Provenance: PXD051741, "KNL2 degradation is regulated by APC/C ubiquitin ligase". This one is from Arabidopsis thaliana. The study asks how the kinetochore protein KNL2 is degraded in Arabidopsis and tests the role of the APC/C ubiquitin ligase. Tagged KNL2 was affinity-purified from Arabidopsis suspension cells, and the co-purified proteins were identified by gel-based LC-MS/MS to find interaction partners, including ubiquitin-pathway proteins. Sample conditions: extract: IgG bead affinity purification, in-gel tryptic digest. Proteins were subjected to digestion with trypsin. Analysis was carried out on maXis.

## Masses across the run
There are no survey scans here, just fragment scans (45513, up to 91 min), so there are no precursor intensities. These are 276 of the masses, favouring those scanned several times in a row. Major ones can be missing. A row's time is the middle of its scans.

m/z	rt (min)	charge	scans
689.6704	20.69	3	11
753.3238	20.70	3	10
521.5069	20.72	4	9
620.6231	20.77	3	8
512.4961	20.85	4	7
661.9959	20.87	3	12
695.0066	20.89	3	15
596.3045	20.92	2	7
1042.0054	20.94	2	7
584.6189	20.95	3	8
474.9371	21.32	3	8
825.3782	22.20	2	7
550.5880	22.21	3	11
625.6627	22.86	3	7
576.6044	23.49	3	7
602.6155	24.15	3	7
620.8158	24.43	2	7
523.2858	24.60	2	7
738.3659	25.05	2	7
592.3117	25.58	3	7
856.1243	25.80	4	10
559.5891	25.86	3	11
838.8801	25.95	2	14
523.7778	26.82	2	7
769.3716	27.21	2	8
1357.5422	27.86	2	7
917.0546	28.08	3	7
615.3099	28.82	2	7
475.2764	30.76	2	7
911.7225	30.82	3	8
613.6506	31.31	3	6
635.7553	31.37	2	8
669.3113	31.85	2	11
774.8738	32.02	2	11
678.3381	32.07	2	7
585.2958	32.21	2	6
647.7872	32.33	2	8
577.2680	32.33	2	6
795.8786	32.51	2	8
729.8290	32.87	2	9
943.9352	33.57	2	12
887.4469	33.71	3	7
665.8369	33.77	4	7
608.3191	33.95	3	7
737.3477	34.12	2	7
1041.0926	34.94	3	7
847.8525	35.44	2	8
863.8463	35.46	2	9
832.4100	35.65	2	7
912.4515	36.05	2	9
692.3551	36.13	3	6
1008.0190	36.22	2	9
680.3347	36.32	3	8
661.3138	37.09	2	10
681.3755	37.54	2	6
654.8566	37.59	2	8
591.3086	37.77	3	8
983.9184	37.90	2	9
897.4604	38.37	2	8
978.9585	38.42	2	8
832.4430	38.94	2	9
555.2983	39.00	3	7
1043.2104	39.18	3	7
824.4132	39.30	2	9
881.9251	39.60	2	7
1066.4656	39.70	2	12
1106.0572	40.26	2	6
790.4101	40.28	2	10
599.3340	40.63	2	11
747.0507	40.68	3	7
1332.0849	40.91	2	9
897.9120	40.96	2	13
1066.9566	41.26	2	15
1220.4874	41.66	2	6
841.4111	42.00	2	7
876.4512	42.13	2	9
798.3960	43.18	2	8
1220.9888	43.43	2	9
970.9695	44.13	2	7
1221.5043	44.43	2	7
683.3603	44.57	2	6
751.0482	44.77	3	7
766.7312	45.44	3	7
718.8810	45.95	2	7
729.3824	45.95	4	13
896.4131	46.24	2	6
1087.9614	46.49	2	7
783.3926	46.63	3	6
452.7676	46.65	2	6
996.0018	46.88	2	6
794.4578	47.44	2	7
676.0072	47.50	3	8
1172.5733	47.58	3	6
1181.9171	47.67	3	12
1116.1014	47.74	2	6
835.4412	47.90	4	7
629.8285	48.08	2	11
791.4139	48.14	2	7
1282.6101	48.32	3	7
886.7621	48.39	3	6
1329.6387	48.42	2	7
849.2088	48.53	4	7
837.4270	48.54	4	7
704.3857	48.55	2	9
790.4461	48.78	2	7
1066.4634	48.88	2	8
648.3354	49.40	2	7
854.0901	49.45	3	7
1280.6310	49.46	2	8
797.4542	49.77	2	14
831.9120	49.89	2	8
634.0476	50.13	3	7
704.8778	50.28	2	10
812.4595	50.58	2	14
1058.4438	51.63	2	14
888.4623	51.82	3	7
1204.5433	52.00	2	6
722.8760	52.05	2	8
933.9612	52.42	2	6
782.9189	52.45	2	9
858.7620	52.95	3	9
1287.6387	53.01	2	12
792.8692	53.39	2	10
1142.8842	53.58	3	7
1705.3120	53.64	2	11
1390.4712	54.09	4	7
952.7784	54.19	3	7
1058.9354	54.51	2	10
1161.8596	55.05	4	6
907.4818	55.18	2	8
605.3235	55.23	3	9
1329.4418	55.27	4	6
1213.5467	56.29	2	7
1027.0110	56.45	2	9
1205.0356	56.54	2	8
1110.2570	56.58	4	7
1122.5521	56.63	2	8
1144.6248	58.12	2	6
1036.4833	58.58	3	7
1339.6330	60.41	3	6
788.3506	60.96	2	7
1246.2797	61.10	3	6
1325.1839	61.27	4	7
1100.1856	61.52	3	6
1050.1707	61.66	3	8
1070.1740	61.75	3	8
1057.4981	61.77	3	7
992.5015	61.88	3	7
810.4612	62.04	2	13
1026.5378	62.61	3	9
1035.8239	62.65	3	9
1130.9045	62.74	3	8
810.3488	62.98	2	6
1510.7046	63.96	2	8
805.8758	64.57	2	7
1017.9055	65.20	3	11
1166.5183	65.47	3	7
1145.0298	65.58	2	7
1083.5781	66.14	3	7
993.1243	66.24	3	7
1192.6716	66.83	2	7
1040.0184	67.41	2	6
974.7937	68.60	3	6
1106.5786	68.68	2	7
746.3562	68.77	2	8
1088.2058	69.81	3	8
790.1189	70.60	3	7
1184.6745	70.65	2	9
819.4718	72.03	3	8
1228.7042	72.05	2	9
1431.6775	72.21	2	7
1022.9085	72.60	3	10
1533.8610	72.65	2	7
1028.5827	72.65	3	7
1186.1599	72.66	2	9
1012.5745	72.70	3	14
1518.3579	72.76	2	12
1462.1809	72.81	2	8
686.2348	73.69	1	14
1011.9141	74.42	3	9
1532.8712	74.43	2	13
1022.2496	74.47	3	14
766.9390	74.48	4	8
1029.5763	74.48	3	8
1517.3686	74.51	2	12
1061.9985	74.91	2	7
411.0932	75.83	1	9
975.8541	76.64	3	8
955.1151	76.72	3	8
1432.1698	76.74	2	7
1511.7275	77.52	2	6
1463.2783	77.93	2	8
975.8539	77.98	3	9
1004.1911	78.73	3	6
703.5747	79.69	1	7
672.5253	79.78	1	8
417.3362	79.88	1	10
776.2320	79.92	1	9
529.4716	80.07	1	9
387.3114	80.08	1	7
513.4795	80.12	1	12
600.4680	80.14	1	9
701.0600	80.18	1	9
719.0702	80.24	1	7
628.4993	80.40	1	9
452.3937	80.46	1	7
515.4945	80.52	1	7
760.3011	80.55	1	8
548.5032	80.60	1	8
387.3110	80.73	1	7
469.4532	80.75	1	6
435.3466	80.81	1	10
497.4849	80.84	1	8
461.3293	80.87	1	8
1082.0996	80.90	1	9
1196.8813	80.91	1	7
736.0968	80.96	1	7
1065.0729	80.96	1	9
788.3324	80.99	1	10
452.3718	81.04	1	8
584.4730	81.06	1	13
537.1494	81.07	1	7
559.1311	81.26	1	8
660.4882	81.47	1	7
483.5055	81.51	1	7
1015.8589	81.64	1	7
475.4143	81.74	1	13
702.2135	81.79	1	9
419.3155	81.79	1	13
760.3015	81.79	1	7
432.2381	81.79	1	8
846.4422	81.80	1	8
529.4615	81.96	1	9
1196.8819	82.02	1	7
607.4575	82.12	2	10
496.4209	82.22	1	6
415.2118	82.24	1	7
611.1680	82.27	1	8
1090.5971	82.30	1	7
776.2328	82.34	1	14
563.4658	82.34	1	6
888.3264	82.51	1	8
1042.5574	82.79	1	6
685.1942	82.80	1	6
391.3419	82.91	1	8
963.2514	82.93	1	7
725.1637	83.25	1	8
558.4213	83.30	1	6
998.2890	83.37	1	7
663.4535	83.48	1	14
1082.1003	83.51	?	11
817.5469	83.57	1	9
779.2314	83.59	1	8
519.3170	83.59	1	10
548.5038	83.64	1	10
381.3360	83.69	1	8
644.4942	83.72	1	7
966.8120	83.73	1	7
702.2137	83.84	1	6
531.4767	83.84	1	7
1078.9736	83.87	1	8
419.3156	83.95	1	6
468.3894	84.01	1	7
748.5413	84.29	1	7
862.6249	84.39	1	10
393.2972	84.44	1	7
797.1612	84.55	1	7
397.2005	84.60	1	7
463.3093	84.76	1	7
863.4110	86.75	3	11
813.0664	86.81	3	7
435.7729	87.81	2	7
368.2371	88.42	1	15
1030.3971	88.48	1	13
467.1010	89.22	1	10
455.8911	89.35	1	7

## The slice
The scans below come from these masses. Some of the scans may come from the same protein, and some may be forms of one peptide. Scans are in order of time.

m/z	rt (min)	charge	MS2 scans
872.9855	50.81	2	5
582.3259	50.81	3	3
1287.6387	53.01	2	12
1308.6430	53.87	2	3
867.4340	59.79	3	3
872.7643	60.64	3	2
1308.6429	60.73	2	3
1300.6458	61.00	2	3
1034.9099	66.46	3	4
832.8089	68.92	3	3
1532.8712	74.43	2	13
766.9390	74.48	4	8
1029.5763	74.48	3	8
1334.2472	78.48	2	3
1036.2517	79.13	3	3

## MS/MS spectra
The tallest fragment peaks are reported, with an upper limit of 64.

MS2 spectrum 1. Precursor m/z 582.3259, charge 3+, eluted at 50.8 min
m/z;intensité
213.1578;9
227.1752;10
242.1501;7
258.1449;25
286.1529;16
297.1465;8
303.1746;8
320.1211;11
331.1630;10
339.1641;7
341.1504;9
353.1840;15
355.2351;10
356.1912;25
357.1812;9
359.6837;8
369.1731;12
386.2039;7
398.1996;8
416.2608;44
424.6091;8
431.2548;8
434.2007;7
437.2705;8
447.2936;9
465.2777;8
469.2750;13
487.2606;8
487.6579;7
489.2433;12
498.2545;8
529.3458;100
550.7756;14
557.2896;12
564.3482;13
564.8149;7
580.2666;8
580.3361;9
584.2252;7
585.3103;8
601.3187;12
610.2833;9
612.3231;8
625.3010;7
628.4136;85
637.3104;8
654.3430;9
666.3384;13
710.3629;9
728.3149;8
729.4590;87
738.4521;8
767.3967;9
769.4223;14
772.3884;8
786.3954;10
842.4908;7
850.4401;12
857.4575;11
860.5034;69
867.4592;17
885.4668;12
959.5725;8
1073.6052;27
Peaks accounted for: 303.1746 y2 +QR, 416.2608 y3 +I, 529.3458 y4 +L, 628.4136 y5 +V, 729.4590 y6 +T, 860.5034 y7 +M, 959.5725 y8 +V, 1073.6052 y10 +GG, 258.1449 b3 +SLG, 601.3187 b6 +LET, 786.3954 b9 +AGG, 885.4668 b10 +V, 286.1529 y2-NH3, 842.4908 y7-H2O, 654.3430 b7-H2O, 867.4592 b10-H2O, 213.1578 int(VL), 227.1752 int(LI), 242.1501 int(IQ), 355.2351 int(LIQ)
Candidate: SLGLETAGGVMTVLIQR
ID confidence: very high
Alternatives: none
Protein: Heat shock 70 kDa protein 3 (HSP70-3, O65719)

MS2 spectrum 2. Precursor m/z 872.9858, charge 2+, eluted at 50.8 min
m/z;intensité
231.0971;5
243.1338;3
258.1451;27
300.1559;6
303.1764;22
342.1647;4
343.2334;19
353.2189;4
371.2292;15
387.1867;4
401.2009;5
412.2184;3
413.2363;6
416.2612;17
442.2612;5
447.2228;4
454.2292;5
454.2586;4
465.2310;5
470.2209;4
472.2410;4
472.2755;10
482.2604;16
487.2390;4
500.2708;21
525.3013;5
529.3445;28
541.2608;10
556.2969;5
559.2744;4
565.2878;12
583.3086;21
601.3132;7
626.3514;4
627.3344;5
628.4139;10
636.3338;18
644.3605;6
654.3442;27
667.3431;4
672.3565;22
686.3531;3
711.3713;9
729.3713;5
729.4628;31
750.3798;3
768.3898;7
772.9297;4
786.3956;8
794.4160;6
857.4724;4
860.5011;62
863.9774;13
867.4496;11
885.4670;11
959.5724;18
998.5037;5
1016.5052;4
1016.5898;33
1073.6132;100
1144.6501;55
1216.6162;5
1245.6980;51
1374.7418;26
Same neutral mass as scan 1, in a different charge state and at about the same time. Shared peaks include scan 1's y2, y3, y4, y5, y6, y7, y8 and y10.
Peaks accounted for: 303.1764 y2 +QR, 416.2612 y3 +I, 529.3445 y4 +L, 628.4139 y5 +V, 729.4628 y6 +T, 860.5011 y7 +M, 959.5724 y8 +V, 1016.5898 y9 +G, 1073.6132 y10 +G, 1144.6501 y11 +A, 1245.6980 y12 +T, 1374.7418 y13 +E, 772.9297 y15^2 +GL, 258.1451 b3 +SLG, 371.2292 b4 +L, 500.2708 b5 +E, 601.3132 b6 +T, 672.3565 b7 +A, 729.3713 b8 +G, 786.3956 b9 +G, 885.4670 b10 +V, 1016.5052 b11 +M, 1216.6162 b13 +TV, 353.2189 b4-H2O, 482.2604 b5-H2O, 583.3086 b6-H2O, 654.3442 b7-H2O, 711.3713 b8-H2O, 768.3898 b9-H2O, 867.4496 b10-H2O, 998.5037 b11-H2O, 343.2334 a4, 472.2755 a5, 644.3605 a7, 857.4724 a10, 863.9774 prec-H2O^2, 231.0971 int(ET), 243.1338 int(LE), 300.1559 int(GLE), 401.2009 int(GLET), 413.2363 int(LGLE)
Candidate: SLGLETAGGVMTVLIQR
ID confidence: very high
Alternatives: none
Protein: Heat shock 70 kDa protein 3 (HSP70-3, O65719)

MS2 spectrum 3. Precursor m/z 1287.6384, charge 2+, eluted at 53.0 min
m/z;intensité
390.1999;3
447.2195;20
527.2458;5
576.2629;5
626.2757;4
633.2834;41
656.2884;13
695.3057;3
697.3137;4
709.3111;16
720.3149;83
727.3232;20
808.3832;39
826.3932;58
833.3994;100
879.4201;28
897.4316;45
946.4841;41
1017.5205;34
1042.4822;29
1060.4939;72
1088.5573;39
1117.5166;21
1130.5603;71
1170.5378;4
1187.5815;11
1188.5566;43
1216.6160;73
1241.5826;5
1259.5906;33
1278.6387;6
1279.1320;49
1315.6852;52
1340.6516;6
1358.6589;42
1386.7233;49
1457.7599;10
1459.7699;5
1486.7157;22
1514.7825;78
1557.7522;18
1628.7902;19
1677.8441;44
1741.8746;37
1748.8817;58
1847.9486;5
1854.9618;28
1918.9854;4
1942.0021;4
Peaks accounted for: 390.1999 y3 +NEK, 447.2195 y4 +G, 576.2629 y5 +E, 633.2834 y6 +G, 720.3149 y7 +S, 833.3994 y8 +L, 946.4841 y9 +I, 1017.5205 y10 +A, 1088.5573 y11 +A, 1216.6160 y12 +Q, 1315.6852 y13 +V, 1386.7233 y14 +A, 1457.7599 y15 +A, 1514.7825 y16 +G, 1677.8441 y17 +Y, 1748.8817 y18 +A, 1847.9486 y19 +V, 1918.9854 y20 +A, 1130.5603 y23^2 +PDE, 1187.5815 y24^2 +N, 527.2458 b5, 656.2884 b6 +E, 727.3232 b7 +A, 826.3932 b8 +V, 897.4316 b9 +A, 1060.4939 b10 +Y, 1117.5166 b11 +G, 1188.5566 b12 +A, 1259.5906 b13 +A, 1358.6589 b14 +V, 1486.7157 b15 +Q, 1557.7522 b16 +A, 1628.7902 b17 +A, 1741.8746 b18 +I, 1854.9618 b19 +L, 1942.0021 b20 +S, 709.3111 b7-H2O, 808.3832 b8-H2O, 879.4201 b9-H2O, 1042.4822 b10-H2O, 1170.5378 b12-H2O, 1241.5826 b13-H2O, 1340.6516 b14-H2O, 1278.6387 prec-H2O^2, 1279.1320 prec-NH3^2
Candidate: SINPDEAVAYGAAVQAAILSGEGNEK
ID confidence: very high
Alternatives: none
Protein: Heat shock 70 kDa protein 3 (HSP70-3, O65719) (or a close relative)

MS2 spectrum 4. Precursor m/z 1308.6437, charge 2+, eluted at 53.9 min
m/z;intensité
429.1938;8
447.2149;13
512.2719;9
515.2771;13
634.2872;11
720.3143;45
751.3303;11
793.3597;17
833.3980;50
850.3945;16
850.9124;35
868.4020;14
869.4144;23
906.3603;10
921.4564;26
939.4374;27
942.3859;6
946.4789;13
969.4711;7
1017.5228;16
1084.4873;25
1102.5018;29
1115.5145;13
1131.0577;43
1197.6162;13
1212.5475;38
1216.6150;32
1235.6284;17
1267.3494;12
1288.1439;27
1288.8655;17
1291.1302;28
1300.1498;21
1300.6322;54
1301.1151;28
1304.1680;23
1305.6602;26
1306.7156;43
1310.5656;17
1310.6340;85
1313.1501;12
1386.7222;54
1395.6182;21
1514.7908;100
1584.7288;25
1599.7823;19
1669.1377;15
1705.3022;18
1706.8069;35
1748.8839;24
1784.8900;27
Peaks accounted for: none
Candidate: no reliable match

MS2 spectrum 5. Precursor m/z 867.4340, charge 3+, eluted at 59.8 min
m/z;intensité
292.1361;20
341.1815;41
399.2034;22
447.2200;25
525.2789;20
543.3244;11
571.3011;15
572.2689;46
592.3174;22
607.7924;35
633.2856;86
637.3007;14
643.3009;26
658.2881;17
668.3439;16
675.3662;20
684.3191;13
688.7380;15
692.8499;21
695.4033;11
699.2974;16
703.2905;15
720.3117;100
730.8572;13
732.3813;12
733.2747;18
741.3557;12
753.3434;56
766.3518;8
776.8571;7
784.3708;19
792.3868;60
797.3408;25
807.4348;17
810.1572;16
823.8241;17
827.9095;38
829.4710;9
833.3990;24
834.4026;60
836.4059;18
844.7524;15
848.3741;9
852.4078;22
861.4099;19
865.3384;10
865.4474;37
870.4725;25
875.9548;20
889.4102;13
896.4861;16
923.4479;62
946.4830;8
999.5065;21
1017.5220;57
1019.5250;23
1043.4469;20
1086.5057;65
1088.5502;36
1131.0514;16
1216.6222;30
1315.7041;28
Relative to scan 3, the neutral mass is about 26.02 Da heavier. Recurring here: that scan's y6, y7, y8, y9, y10, y11, y12 and y13. Moved by the same mass: scan 3's b7 to 753.3434, b8 to 852.4078, b9 to 923.4479, b10 to 1086.5057.
Peaks accounted for: 447.2200 y4, 633.2856 y6 +GE, 720.3117 y7 +S, 833.3990 y8 +L, 946.4830 y9 +I, 1017.5220 y10 +A, 1088.5502 y11 +A, 1216.6222 y12 +Q, 1315.7041 y13 +V, 341.1815 b3 +(+26.02)-SIN, 753.3434 b7, 852.4078 b8 +V, 923.4479 b9 +A, 1086.5057 b10 +Y, 703.2905 y7-NH3, 999.5065 y10-H2O, 834.4026 b8-H2O
Candidate: (+26.02)-SINPDEAVAYGAAVQAAILSGEGNEK
ID confidence: moderate
Alternatives: none
Protein: Heat shock 70 kDa protein 3 (HSP70-3, O65719) (or a close relative), if the peptide is right

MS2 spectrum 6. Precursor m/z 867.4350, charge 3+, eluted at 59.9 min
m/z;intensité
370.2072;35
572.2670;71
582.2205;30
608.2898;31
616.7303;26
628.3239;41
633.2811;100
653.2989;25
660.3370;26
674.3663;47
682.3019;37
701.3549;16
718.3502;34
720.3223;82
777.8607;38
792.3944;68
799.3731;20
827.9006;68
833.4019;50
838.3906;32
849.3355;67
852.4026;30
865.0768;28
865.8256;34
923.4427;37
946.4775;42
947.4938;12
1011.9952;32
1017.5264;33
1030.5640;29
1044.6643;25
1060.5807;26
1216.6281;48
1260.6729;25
Peaks accounted for: none
Candidate: unknown

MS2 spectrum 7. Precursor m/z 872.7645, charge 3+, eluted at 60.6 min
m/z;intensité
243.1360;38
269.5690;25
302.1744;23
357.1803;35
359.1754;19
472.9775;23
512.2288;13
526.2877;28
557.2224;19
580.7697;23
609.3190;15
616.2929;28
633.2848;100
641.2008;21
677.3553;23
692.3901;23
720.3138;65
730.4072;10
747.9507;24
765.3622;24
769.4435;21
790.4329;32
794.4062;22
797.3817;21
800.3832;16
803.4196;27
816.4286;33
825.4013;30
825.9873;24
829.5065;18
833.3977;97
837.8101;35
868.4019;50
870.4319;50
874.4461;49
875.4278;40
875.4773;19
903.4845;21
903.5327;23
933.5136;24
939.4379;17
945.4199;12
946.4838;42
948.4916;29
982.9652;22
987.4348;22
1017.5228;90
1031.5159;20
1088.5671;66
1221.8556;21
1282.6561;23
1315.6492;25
Peaks accounted for: 633.2848 y6, 720.3138 y7 +S, 833.3977 y8 +L, 946.4838 y9 +I, 1017.5228 y10 +A, 1088.5671 y11 +A, 243.1360 b2 +(+42.01)-SI, 357.1803 b3 +N, 868.4019 b8, 939.4379 b9 +A
Candidate: (+42.01)-SINPDEAVAYGAAVQAAILSGEGNEK
ID confidence: very low
Alternatives: none
Protein: Heat shock 70 kDa protein 3 (HSP70-3, O65719) (or a close relative), if the peptide is right

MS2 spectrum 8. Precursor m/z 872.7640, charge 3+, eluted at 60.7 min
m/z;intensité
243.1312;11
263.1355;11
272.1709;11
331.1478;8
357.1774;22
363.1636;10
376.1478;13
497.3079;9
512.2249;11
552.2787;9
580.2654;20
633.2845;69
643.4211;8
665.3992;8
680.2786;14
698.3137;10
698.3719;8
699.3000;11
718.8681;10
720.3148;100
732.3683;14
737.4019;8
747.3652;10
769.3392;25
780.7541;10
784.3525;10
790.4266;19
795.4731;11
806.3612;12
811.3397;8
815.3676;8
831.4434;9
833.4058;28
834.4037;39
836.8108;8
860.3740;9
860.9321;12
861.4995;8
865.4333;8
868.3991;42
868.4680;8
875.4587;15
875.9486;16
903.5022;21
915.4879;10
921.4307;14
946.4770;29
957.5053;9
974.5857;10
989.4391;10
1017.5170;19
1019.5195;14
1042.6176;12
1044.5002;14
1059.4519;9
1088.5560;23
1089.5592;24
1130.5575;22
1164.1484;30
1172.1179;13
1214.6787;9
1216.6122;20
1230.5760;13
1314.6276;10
Peaks accounted for: 633.2845 y6, 720.3148 y7 +S, 833.4058 y8 +L, 946.4770 y9 +I, 1017.5170 y10 +A, 1088.5560 y11 +A, 1216.6122 y12 +Q, 1130.5575 y23^2, 243.1312 b2 +(+42.01)-SI, 357.1774 b3 +N, 769.3392 b7, 868.3991 b8 +V, 1230.5760 b12, 915.4879 y19-H2O^2, 680.2786 b6-H2O, 921.4307 b9-H2O, 363.1636 int(AYGA), 1089.5592 y11 13C
Candidate: (+42.01)-SINPDEAVAYGAAVQAAILSGEGNEK
ID confidence: low
Alternatives: none
Protein: Heat shock 70 kDa protein 3 (HSP70-3, O65719) (or a close relative), if the peptide is right

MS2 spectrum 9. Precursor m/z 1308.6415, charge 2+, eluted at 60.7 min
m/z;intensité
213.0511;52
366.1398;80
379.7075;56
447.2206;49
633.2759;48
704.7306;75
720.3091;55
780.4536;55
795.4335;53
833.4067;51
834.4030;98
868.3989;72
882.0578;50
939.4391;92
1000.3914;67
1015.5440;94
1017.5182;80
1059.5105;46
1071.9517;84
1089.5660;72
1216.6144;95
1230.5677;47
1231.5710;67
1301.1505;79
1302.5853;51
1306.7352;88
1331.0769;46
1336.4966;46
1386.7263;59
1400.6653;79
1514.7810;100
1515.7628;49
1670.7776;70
Peaks accounted for: none
Candidate: unknown

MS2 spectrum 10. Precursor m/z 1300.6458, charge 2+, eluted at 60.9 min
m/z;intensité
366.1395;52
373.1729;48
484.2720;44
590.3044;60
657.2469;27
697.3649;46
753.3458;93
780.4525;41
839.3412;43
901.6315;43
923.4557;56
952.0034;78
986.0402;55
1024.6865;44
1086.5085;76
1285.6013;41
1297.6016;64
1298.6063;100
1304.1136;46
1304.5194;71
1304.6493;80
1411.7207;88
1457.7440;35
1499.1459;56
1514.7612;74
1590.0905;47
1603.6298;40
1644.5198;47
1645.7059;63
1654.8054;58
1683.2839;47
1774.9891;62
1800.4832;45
Peaks accounted for: 1457.7440 y15, 1514.7612 y16 +G, 753.3458 b7, 923.4557 b9 +VA, 1086.5085 b10 +Y, 1285.6013 b13 +GAA, 1654.8054 b17, 373.1729 y3-NH3
Candidate: (+26.02)-SINPDEAVAYGAAVQAAILSGEGNEK
ID confidence: very low
Alternatives: none
Protein: Heat shock 70 kDa protein 3 (HSP70-3, O65719) (or a close relative), if the peptide is right

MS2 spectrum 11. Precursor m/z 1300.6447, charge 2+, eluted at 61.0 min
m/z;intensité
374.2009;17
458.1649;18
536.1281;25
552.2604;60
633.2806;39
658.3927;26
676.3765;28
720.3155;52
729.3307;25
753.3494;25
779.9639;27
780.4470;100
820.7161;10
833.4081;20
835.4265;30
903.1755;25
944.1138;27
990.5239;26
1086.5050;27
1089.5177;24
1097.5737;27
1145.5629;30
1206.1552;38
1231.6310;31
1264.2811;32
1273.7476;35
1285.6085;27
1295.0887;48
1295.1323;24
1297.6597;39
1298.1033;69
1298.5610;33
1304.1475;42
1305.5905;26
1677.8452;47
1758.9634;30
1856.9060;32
Peaks accounted for: none
Candidate: not identified

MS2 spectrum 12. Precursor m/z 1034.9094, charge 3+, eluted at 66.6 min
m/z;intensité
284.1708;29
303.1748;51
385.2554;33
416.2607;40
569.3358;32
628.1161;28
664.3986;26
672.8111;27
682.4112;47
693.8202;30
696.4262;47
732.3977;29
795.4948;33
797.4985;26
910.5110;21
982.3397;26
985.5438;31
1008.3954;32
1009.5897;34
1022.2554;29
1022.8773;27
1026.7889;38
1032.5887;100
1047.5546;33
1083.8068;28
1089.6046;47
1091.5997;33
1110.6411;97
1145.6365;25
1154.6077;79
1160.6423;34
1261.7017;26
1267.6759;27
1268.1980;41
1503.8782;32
Peaks accounted for: 303.1748 y2 +QR, 416.2607 y3 +I, 1032.5887 y9, 1089.6046 y10 +G, 1160.6423 y11 +A, 1261.7017 y12 +T, 1047.5546 y20^2, 1154.6077 y22^2 +DV, 1267.6759 y24^2 +LL, 569.3358 b5, 682.4112 b6 +L, 795.4948 b7 +L, 910.5110 b8 +D, 1009.5897 b9 +V, 1110.6411 b10 +T, 664.3986 b6-H2O, 1503.8782 b14-NH3
Candidate: VQDLLLLDVTPLSLGLETAGGVM(+15.99)TVLIQR, carrying a sodium ion in place of a proton (+21.982 Da) at an undetermined site
ID confidence: low
Alternatives: none
Protein: Heat shock 70 kDa protein 3 (HSP70-3, O65719), if the peptide is right

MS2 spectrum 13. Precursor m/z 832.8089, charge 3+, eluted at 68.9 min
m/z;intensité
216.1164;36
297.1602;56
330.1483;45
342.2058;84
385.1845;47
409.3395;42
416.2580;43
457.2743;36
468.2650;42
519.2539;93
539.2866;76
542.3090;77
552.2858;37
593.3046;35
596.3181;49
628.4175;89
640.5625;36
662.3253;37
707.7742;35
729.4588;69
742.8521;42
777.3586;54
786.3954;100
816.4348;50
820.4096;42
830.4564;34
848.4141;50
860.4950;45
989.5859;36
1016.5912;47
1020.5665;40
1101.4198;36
Compared with scan 2, this peptide measures about 751.45 Da heavier. Shared peaks include scan 2's y3, y5, y6, y7 and y9.
Peaks accounted for: 416.2580 y3 +IQR, 628.4175 y5 +VL, 729.4588 y6 +T, 860.4950 y7 +M, 1016.5912 y9 +GV, 342.2058 b3 +LLD, 542.3090 b5 +VT
Candidate: LLDVTPLSLGLETAGGVMTVLIQR
ID confidence: high
Alternatives: none
Protein: Heat shock 70 kDa protein 3 (HSP70-3, O65719)

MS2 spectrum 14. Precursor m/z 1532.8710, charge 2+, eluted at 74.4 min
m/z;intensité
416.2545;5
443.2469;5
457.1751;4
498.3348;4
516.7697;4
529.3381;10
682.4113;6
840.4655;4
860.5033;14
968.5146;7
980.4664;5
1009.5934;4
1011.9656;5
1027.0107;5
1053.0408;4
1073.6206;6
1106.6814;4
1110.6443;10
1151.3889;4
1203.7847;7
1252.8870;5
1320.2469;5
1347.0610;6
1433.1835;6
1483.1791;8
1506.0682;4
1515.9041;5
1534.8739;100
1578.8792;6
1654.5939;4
Compared with scan 13, this peptide measures about 568.32 Da heavier. Recurring here: that scan's y3 and y7. Shifted by that mass: that scan's b5 to 1110.6443 (b10 here).
Peaks accounted for: 416.2545 y3 +IQR, 529.3381 y4 +L, 860.5033 y7 +MTV, 1073.6206 y10 +GGV, 682.4113 b6, 1009.5934 b9 +LDV, 1110.6443 b10 +T
Candidate: VQDLLLLDVTPLSLGLETAGGVMTVLIQR
ID confidence: high
Alternatives: none
Protein: Heat shock 70 kDa protein 3 (HSP70-3, O65719)

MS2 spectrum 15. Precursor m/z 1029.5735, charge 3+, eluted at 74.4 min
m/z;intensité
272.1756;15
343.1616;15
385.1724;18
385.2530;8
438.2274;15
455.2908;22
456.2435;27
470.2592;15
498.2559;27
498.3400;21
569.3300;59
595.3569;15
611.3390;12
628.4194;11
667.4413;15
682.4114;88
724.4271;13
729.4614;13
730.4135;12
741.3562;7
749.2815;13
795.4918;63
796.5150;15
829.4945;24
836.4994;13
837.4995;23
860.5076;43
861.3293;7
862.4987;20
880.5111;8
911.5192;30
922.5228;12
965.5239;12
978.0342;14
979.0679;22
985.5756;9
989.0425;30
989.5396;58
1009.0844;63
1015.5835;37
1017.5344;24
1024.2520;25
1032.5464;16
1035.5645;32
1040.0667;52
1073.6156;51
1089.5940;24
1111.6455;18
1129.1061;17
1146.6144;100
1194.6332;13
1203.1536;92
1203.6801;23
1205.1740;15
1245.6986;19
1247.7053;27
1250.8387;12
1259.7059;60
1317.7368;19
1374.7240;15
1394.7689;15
Peaks accounted for: 628.4194 y5, 729.4614 y6 +T, 860.5076 y7 +M, 1073.6156 y10 +GGV, 1245.6986 y12 +TA, 1374.7240 y13 +E, 978.0342 y19^2, 1146.6144 y22^2 +D(+21.98)VT, 1203.1536 y23^2 +L, 1259.7059 y24^2 +L, 343.1616 b3 +VQD, 456.2435 b4 +L, 569.3300 b5 +L, 682.4114 b6 +L, 795.4918 b7 +L, 1194.6332 y23-NH3^2, 438.2274 b4-H2O, 470.2592 int(QDLL)
Candidate: VQDLLLLDVTPLSLGLETAGGVMTVLIQR + a sodium ion in place of a proton (+21.982 Da) (site open)
ID confidence: low
Alternatives: none
Protein: Heat shock 70 kDa protein 3 (HSP70-3, O65719), if the peptide is right

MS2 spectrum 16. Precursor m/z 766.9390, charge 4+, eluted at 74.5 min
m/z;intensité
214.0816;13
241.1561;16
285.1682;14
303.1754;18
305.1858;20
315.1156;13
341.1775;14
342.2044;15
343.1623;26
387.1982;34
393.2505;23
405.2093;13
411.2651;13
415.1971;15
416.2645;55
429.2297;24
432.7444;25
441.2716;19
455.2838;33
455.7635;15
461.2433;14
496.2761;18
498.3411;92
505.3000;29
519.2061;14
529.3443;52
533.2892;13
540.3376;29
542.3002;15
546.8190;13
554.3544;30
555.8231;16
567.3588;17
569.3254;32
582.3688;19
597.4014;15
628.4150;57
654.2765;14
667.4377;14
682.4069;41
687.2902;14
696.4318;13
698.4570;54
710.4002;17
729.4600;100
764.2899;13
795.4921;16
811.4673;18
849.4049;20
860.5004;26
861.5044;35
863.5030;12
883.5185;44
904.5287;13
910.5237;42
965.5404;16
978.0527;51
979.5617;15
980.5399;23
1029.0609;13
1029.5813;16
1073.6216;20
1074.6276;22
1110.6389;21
The same neutral mass as scan 14, in a different charge state and at about the same time. The peaks in common include that scan's b6, b10, y3, y4, y7 and y10.
Peaks accounted for: 303.1754 y2 +QR, 416.2645 y3 +I, 529.3443 y4 +L, 628.4150 y5 +V, 729.4600 y6 +T, 860.5004 y7 +M, 1073.6216 y10 +GGV, 978.0527 y19^2, 343.1623 b3 +VQD, 569.3254 b5 +LL, 682.4069 b6 +L, 795.4921 b7 +L, 910.5237 b8 +D, 1110.6389 b10 +VT, 285.1682 y2-H2O, 342.2044 int(DLL), 441.2716 int(LLDV), 455.2838 int(DLLL), 1074.6276 y10 13C
Candidate: VQDLLLLDVTPLSLGLETAGGVMTVLIQR
ID confidence: high
Alternatives: none
Protein: Heat shock 70 kDa protein 3 (HSP70-3, O65719)

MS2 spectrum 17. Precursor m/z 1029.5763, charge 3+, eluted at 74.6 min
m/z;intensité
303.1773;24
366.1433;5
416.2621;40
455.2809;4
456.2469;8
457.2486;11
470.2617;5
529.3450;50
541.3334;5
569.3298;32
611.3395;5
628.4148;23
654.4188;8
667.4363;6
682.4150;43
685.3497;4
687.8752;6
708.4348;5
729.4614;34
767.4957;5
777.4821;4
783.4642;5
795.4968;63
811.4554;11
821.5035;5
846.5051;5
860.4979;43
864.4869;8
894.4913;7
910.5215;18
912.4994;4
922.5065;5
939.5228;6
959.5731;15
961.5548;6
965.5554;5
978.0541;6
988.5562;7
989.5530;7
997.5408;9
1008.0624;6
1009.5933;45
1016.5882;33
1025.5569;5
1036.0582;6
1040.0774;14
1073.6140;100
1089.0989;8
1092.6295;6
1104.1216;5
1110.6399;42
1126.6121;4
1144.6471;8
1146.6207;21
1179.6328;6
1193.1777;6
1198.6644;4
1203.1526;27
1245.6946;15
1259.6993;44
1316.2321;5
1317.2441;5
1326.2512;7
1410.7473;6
Compared with scan 14, this peptide measures about 21.98 Da heavier. Shared peaks include that scan's b6, b9, b10, y3, y4, y7 and y10.
Peaks accounted for: 303.1773 y2 +QR, 416.2621 y3 +I, 529.3450 y4 +L, 628.4148 y5 +V, 729.4614 y6 +T, 860.4979 y7 +M, 959.5731 y8 +V, 1016.5882 y9 +G, 1073.6140 y10 +G, 1144.6471 y11 +A, 1245.6946 y12 +T, 1089.0989 y21^2, 1146.6207 y22^2 +D, 1203.1526 y23^2 +L, 1259.6993 y24^2 +L, 1316.2321 y25^2 +L, 456.2469 b4, 569.3298 b5 +L, 682.4150 b6 +L, 795.4968 b7 +L, 910.5215 b8 +D, 1009.5933 b9 +V, 1110.6399 b10 +T, 777.4821 b7-H2O, 1092.6295 b10-H2O, 541.3334 a5, 654.4188 a6, 470.2617 int(QDLL)
Candidate: VQDLLLLDVTPLSLGLETAGGVMTVLIQR, carrying a sodium ion in place of a proton (+21.982 Da) at an undetermined site
ID confidence: high
Alternatives: none
Protein: Heat shock 70 kDa protein 3 (HSP70-3, O65719)

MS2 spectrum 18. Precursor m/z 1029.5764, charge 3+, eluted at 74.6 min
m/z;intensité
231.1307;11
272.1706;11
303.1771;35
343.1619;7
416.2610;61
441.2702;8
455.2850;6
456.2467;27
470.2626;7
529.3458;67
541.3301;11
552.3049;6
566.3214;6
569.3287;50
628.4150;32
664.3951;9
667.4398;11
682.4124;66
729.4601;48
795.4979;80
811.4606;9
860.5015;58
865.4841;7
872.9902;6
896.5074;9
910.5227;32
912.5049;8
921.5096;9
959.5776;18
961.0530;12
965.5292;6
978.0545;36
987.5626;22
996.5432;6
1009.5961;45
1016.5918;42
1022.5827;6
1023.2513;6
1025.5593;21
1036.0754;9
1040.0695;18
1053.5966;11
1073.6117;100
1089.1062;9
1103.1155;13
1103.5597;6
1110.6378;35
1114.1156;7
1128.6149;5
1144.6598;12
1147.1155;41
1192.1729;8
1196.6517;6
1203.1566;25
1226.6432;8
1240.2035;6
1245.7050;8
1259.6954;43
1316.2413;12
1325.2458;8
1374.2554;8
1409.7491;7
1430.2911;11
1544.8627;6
Same neutral mass and time as scan 17, whose y9, y10, y11, y12, y21^2, y23^2, y24^2 and y25^2 recur. So this is probably the same peptide, although on its own this scan gives no match.
Peaks accounted for: none
Candidate: no reliable match

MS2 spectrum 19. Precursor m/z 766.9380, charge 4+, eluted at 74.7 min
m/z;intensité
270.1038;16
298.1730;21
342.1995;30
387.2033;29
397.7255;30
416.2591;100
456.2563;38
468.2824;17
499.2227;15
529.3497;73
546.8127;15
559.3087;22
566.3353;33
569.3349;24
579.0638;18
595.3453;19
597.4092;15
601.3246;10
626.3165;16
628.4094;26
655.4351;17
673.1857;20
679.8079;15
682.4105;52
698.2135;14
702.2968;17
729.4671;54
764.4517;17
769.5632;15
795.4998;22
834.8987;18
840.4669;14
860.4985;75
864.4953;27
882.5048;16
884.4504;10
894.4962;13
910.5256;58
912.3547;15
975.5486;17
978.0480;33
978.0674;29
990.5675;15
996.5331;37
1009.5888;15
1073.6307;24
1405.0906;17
The same precursor as scan 16 and at about the same time. The peaks in common include that scan's b8, y3, y4, y5, y6, y7, y10 and y19^2.
Peaks accounted for: 416.2591 y3 +IQR, 529.3497 y4 +L, 628.4094 y5 +V, 729.4671 y6 +T, 860.4985 y7 +M, 1073.6307 y10 +GGV, 978.0480 y19^2, 569.3349 b5, 682.4105 b6 +L, 795.4998 b7 +L, 910.5256 b8 +D, 1009.5888 b9 +V, 298.1730 int(VTP), 342.1995 int(DLL), 468.2824 int(PLSLG)
Candidate: VQDLLLLDVTPLSLGLETAGGVMTVLIQR
ID confidence: high
Alternatives: none
Protein: Heat shock 70 kDa protein 3 (HSP70-3, O65719)

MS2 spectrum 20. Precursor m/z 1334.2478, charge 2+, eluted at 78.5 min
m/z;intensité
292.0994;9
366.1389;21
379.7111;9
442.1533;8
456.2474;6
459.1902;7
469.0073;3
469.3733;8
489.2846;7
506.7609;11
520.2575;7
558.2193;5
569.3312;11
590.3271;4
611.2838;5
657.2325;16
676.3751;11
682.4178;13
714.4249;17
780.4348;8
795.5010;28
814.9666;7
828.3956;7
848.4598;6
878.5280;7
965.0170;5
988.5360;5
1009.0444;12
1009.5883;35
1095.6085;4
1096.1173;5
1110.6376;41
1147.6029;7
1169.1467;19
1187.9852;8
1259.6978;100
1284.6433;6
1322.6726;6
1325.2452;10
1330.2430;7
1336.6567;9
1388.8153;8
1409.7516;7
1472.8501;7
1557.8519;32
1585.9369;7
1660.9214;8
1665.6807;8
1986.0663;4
Against scan 19, this peptide measures about 397.24 Da lighter. The peaks in common include scan 19's b5, b6, b7 and b9. Moved by the same mass: that scan's y10 to 676.3751 (y7 here).
Peaks accounted for: 676.3751 y7, 848.4598 y9 +TA, 1147.6029 y12 +GLE, 1557.8519 y16, 1986.0663 y20, 456.2474 b4, 569.3312 b5 +L, 682.4178 b6 +L, 795.5010 b7 +L, 1009.5883 b9 +DV, 1110.6376 b10 +T, 1325.2452 prec-H2O^2
Candidate: VQDLLLLDVTPLSLGLETAGGVMTVL
ID confidence: high
Alternatives: none
Protein: Heat shock 70 kDa protein 3 (HSP70-3, O65719) (or a close relative)

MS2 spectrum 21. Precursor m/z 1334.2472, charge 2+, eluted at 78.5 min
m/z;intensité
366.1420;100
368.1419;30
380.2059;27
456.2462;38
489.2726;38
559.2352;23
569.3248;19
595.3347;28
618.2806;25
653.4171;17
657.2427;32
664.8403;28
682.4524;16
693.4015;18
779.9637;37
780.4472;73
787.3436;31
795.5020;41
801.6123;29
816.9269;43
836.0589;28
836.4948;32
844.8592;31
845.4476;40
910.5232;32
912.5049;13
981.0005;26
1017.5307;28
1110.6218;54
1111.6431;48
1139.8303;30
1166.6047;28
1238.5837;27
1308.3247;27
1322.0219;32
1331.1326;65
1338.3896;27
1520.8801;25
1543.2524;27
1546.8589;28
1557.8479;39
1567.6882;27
Same precursor as scan 20 and at about the same time. Shared peaks include that scan's b4, b5, b7, b10 and y16.
Peaks accounted for: 1557.8479 y16, 456.2462 b4, 569.3248 b5 +L, 795.5020 b7 +LL, 910.5232 b8 +D, 1110.6218 b10 +VT, 1520.8801 b14
Candidate: VQDLLLLDVTPLSLGLETAGGVMTVL
ID confidence: low
Alternatives: none
Protein: Heat shock 70 kDa protein 3 (HSP70-3, O65719) (or a close relative), if the peptide is right

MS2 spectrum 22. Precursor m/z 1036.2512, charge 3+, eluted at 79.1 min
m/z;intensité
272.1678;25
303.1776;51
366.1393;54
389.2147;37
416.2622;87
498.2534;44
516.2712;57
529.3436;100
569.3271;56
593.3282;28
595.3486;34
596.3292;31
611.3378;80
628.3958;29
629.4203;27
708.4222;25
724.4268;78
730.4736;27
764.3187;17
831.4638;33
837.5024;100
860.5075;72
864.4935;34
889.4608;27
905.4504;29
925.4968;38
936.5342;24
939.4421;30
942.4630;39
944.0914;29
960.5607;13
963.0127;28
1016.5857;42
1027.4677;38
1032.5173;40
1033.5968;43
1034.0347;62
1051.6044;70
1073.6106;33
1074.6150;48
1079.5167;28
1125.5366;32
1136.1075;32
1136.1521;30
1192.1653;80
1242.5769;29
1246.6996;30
Peaks accounted for: 303.1776 y2 +QR, 416.2622 y3 +I, 529.3436 y4 +L, 860.5075 y7 +MTV, 1016.5857 y9 +GV, 1073.6106 y10 +G, 1192.1653 y23^2, 498.2534 b4, 611.3378 b5 +L, 724.4268 b6 +L, 837.5024 b7 +L, 1051.6044 b9 +DV, 593.3282 b5-H2O, 1033.5968 b9-H2O
Candidate: (+42.01)-VQDLLLLDVTPLSLGLETAGGVMTVLIQR
ID confidence: low
Alternatives: none
Protein: Heat shock 70 kDa protein 3 (HSP70-3, O65719), if the peptide is right

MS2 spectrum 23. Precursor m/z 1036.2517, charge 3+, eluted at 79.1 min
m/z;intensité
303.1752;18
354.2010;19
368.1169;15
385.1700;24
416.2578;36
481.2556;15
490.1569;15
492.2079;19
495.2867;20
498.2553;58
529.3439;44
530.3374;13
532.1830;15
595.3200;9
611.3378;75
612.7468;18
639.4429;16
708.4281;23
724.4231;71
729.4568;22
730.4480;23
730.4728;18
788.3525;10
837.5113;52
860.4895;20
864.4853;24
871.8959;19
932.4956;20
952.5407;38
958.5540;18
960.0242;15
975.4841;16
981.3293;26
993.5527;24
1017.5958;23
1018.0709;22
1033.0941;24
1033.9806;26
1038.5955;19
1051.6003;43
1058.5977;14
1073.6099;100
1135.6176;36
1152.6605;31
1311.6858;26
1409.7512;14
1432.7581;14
Relative to scan 14, the neutral mass is about 42.01 Da heavier. The peaks in common include that scan's y3, y4, y7 and y10. Moved by the same mass: that scan's b6 to 724.4231, b9 to 1051.6003, b10 to 1152.6605.
Peaks accounted for: 303.1752 y2 +QR, 416.2578 y3 +I, 529.3439 y4 +L, 729.4568 y6 +TV, 860.4895 y7 +M, 1073.6099 y10 +GGV, 1135.6176 y22^2, 385.1700 b3 +(+42.01)-VQD, 498.2553 b4 +L, 611.3378 b5 +L, 724.4231 b6 +L, 837.5113 b7 +L, 952.5407 b8 +D, 1051.6003 b9 +V, 1152.6605 b10 +T, 864.4853 y17-NH3^2
Candidate: (+42.01)-VQDLLLLDVTPLSLGLETAGGVMTVLIQR
ID confidence: high
Alternatives: none
Protein: Heat shock 70 kDa protein 3 (HSP70-3, O65719)

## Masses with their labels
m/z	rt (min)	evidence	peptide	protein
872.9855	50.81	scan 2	SLGLETAGGVMTVLIQR	HSP70-3
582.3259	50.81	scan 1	SLGLETAGGVMTVLIQR	HSP70-3
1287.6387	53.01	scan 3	SINPDEAVAYGAAVQAAILSGEGNEK	HSP70-3 (or a close relative)
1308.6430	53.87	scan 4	unknown	-
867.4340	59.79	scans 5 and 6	(+26.02)-SINPDEAVAYGAAVQAAILSGEGNEK (uncertain)	HSP70-3 (or a close relative), if the peptide is right
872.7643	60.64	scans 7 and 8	(+42.01)-SINPDEAVAYGAAVQAAILSGEGNEK (only a guess)	HSP70-3 (or a close relative), if the peptide is right
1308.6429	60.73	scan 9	unknown	-
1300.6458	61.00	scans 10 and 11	(+26.02)-SINPDEAVAYGAAVQAAILSGEGNEK (only a guess)	HSP70-3 (or a close relative), if the peptide is right
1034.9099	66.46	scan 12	VQDLLLLDVTPLSLGLETAGGVM(+15.99)TVLIQR with a sodium ion in place of a proton (+21.982 Da); the site is not settled (only a guess)	HSP70-3, if the peptide is right
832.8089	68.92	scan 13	LLDVTPLSLGLETAGGVMTVLIQR	HSP70-3
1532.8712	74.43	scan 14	VQDLLLLDVTPLSLGLETAGGVMTVLIQR	HSP70-3
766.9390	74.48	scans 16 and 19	VQDLLLLDVTPLSLGLETAGGVMTVLIQR	HSP70-3
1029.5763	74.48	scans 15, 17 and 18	VQDLLLLDVTPLSLGLETAGGVMTVLIQR with a sodium ion in place of a proton (+21.982 Da) (unlocalised)	HSP70-3
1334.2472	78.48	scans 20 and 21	VQDLLLLDVTPLSLGLETAGGVMTVL	HSP70-3 (or a close relative)
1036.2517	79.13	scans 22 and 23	(+42.01)-VQDLLLLDVTPLSLGLETAGGVMTVLIQR	HSP70-3

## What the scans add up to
- Scans 1, 2, 3, 13, 14, 16, 17, 19, 20 and 23: 5 peptides of Heat shock 70 kDa protein 3 (HSP70-3, O65719). These scans cover residues 368-422 of its 649 residues. 2 of the peptides could also come from a close relative. Scans 5, 7, 8, 10, 12, 15, 21 and 22 may belong here too.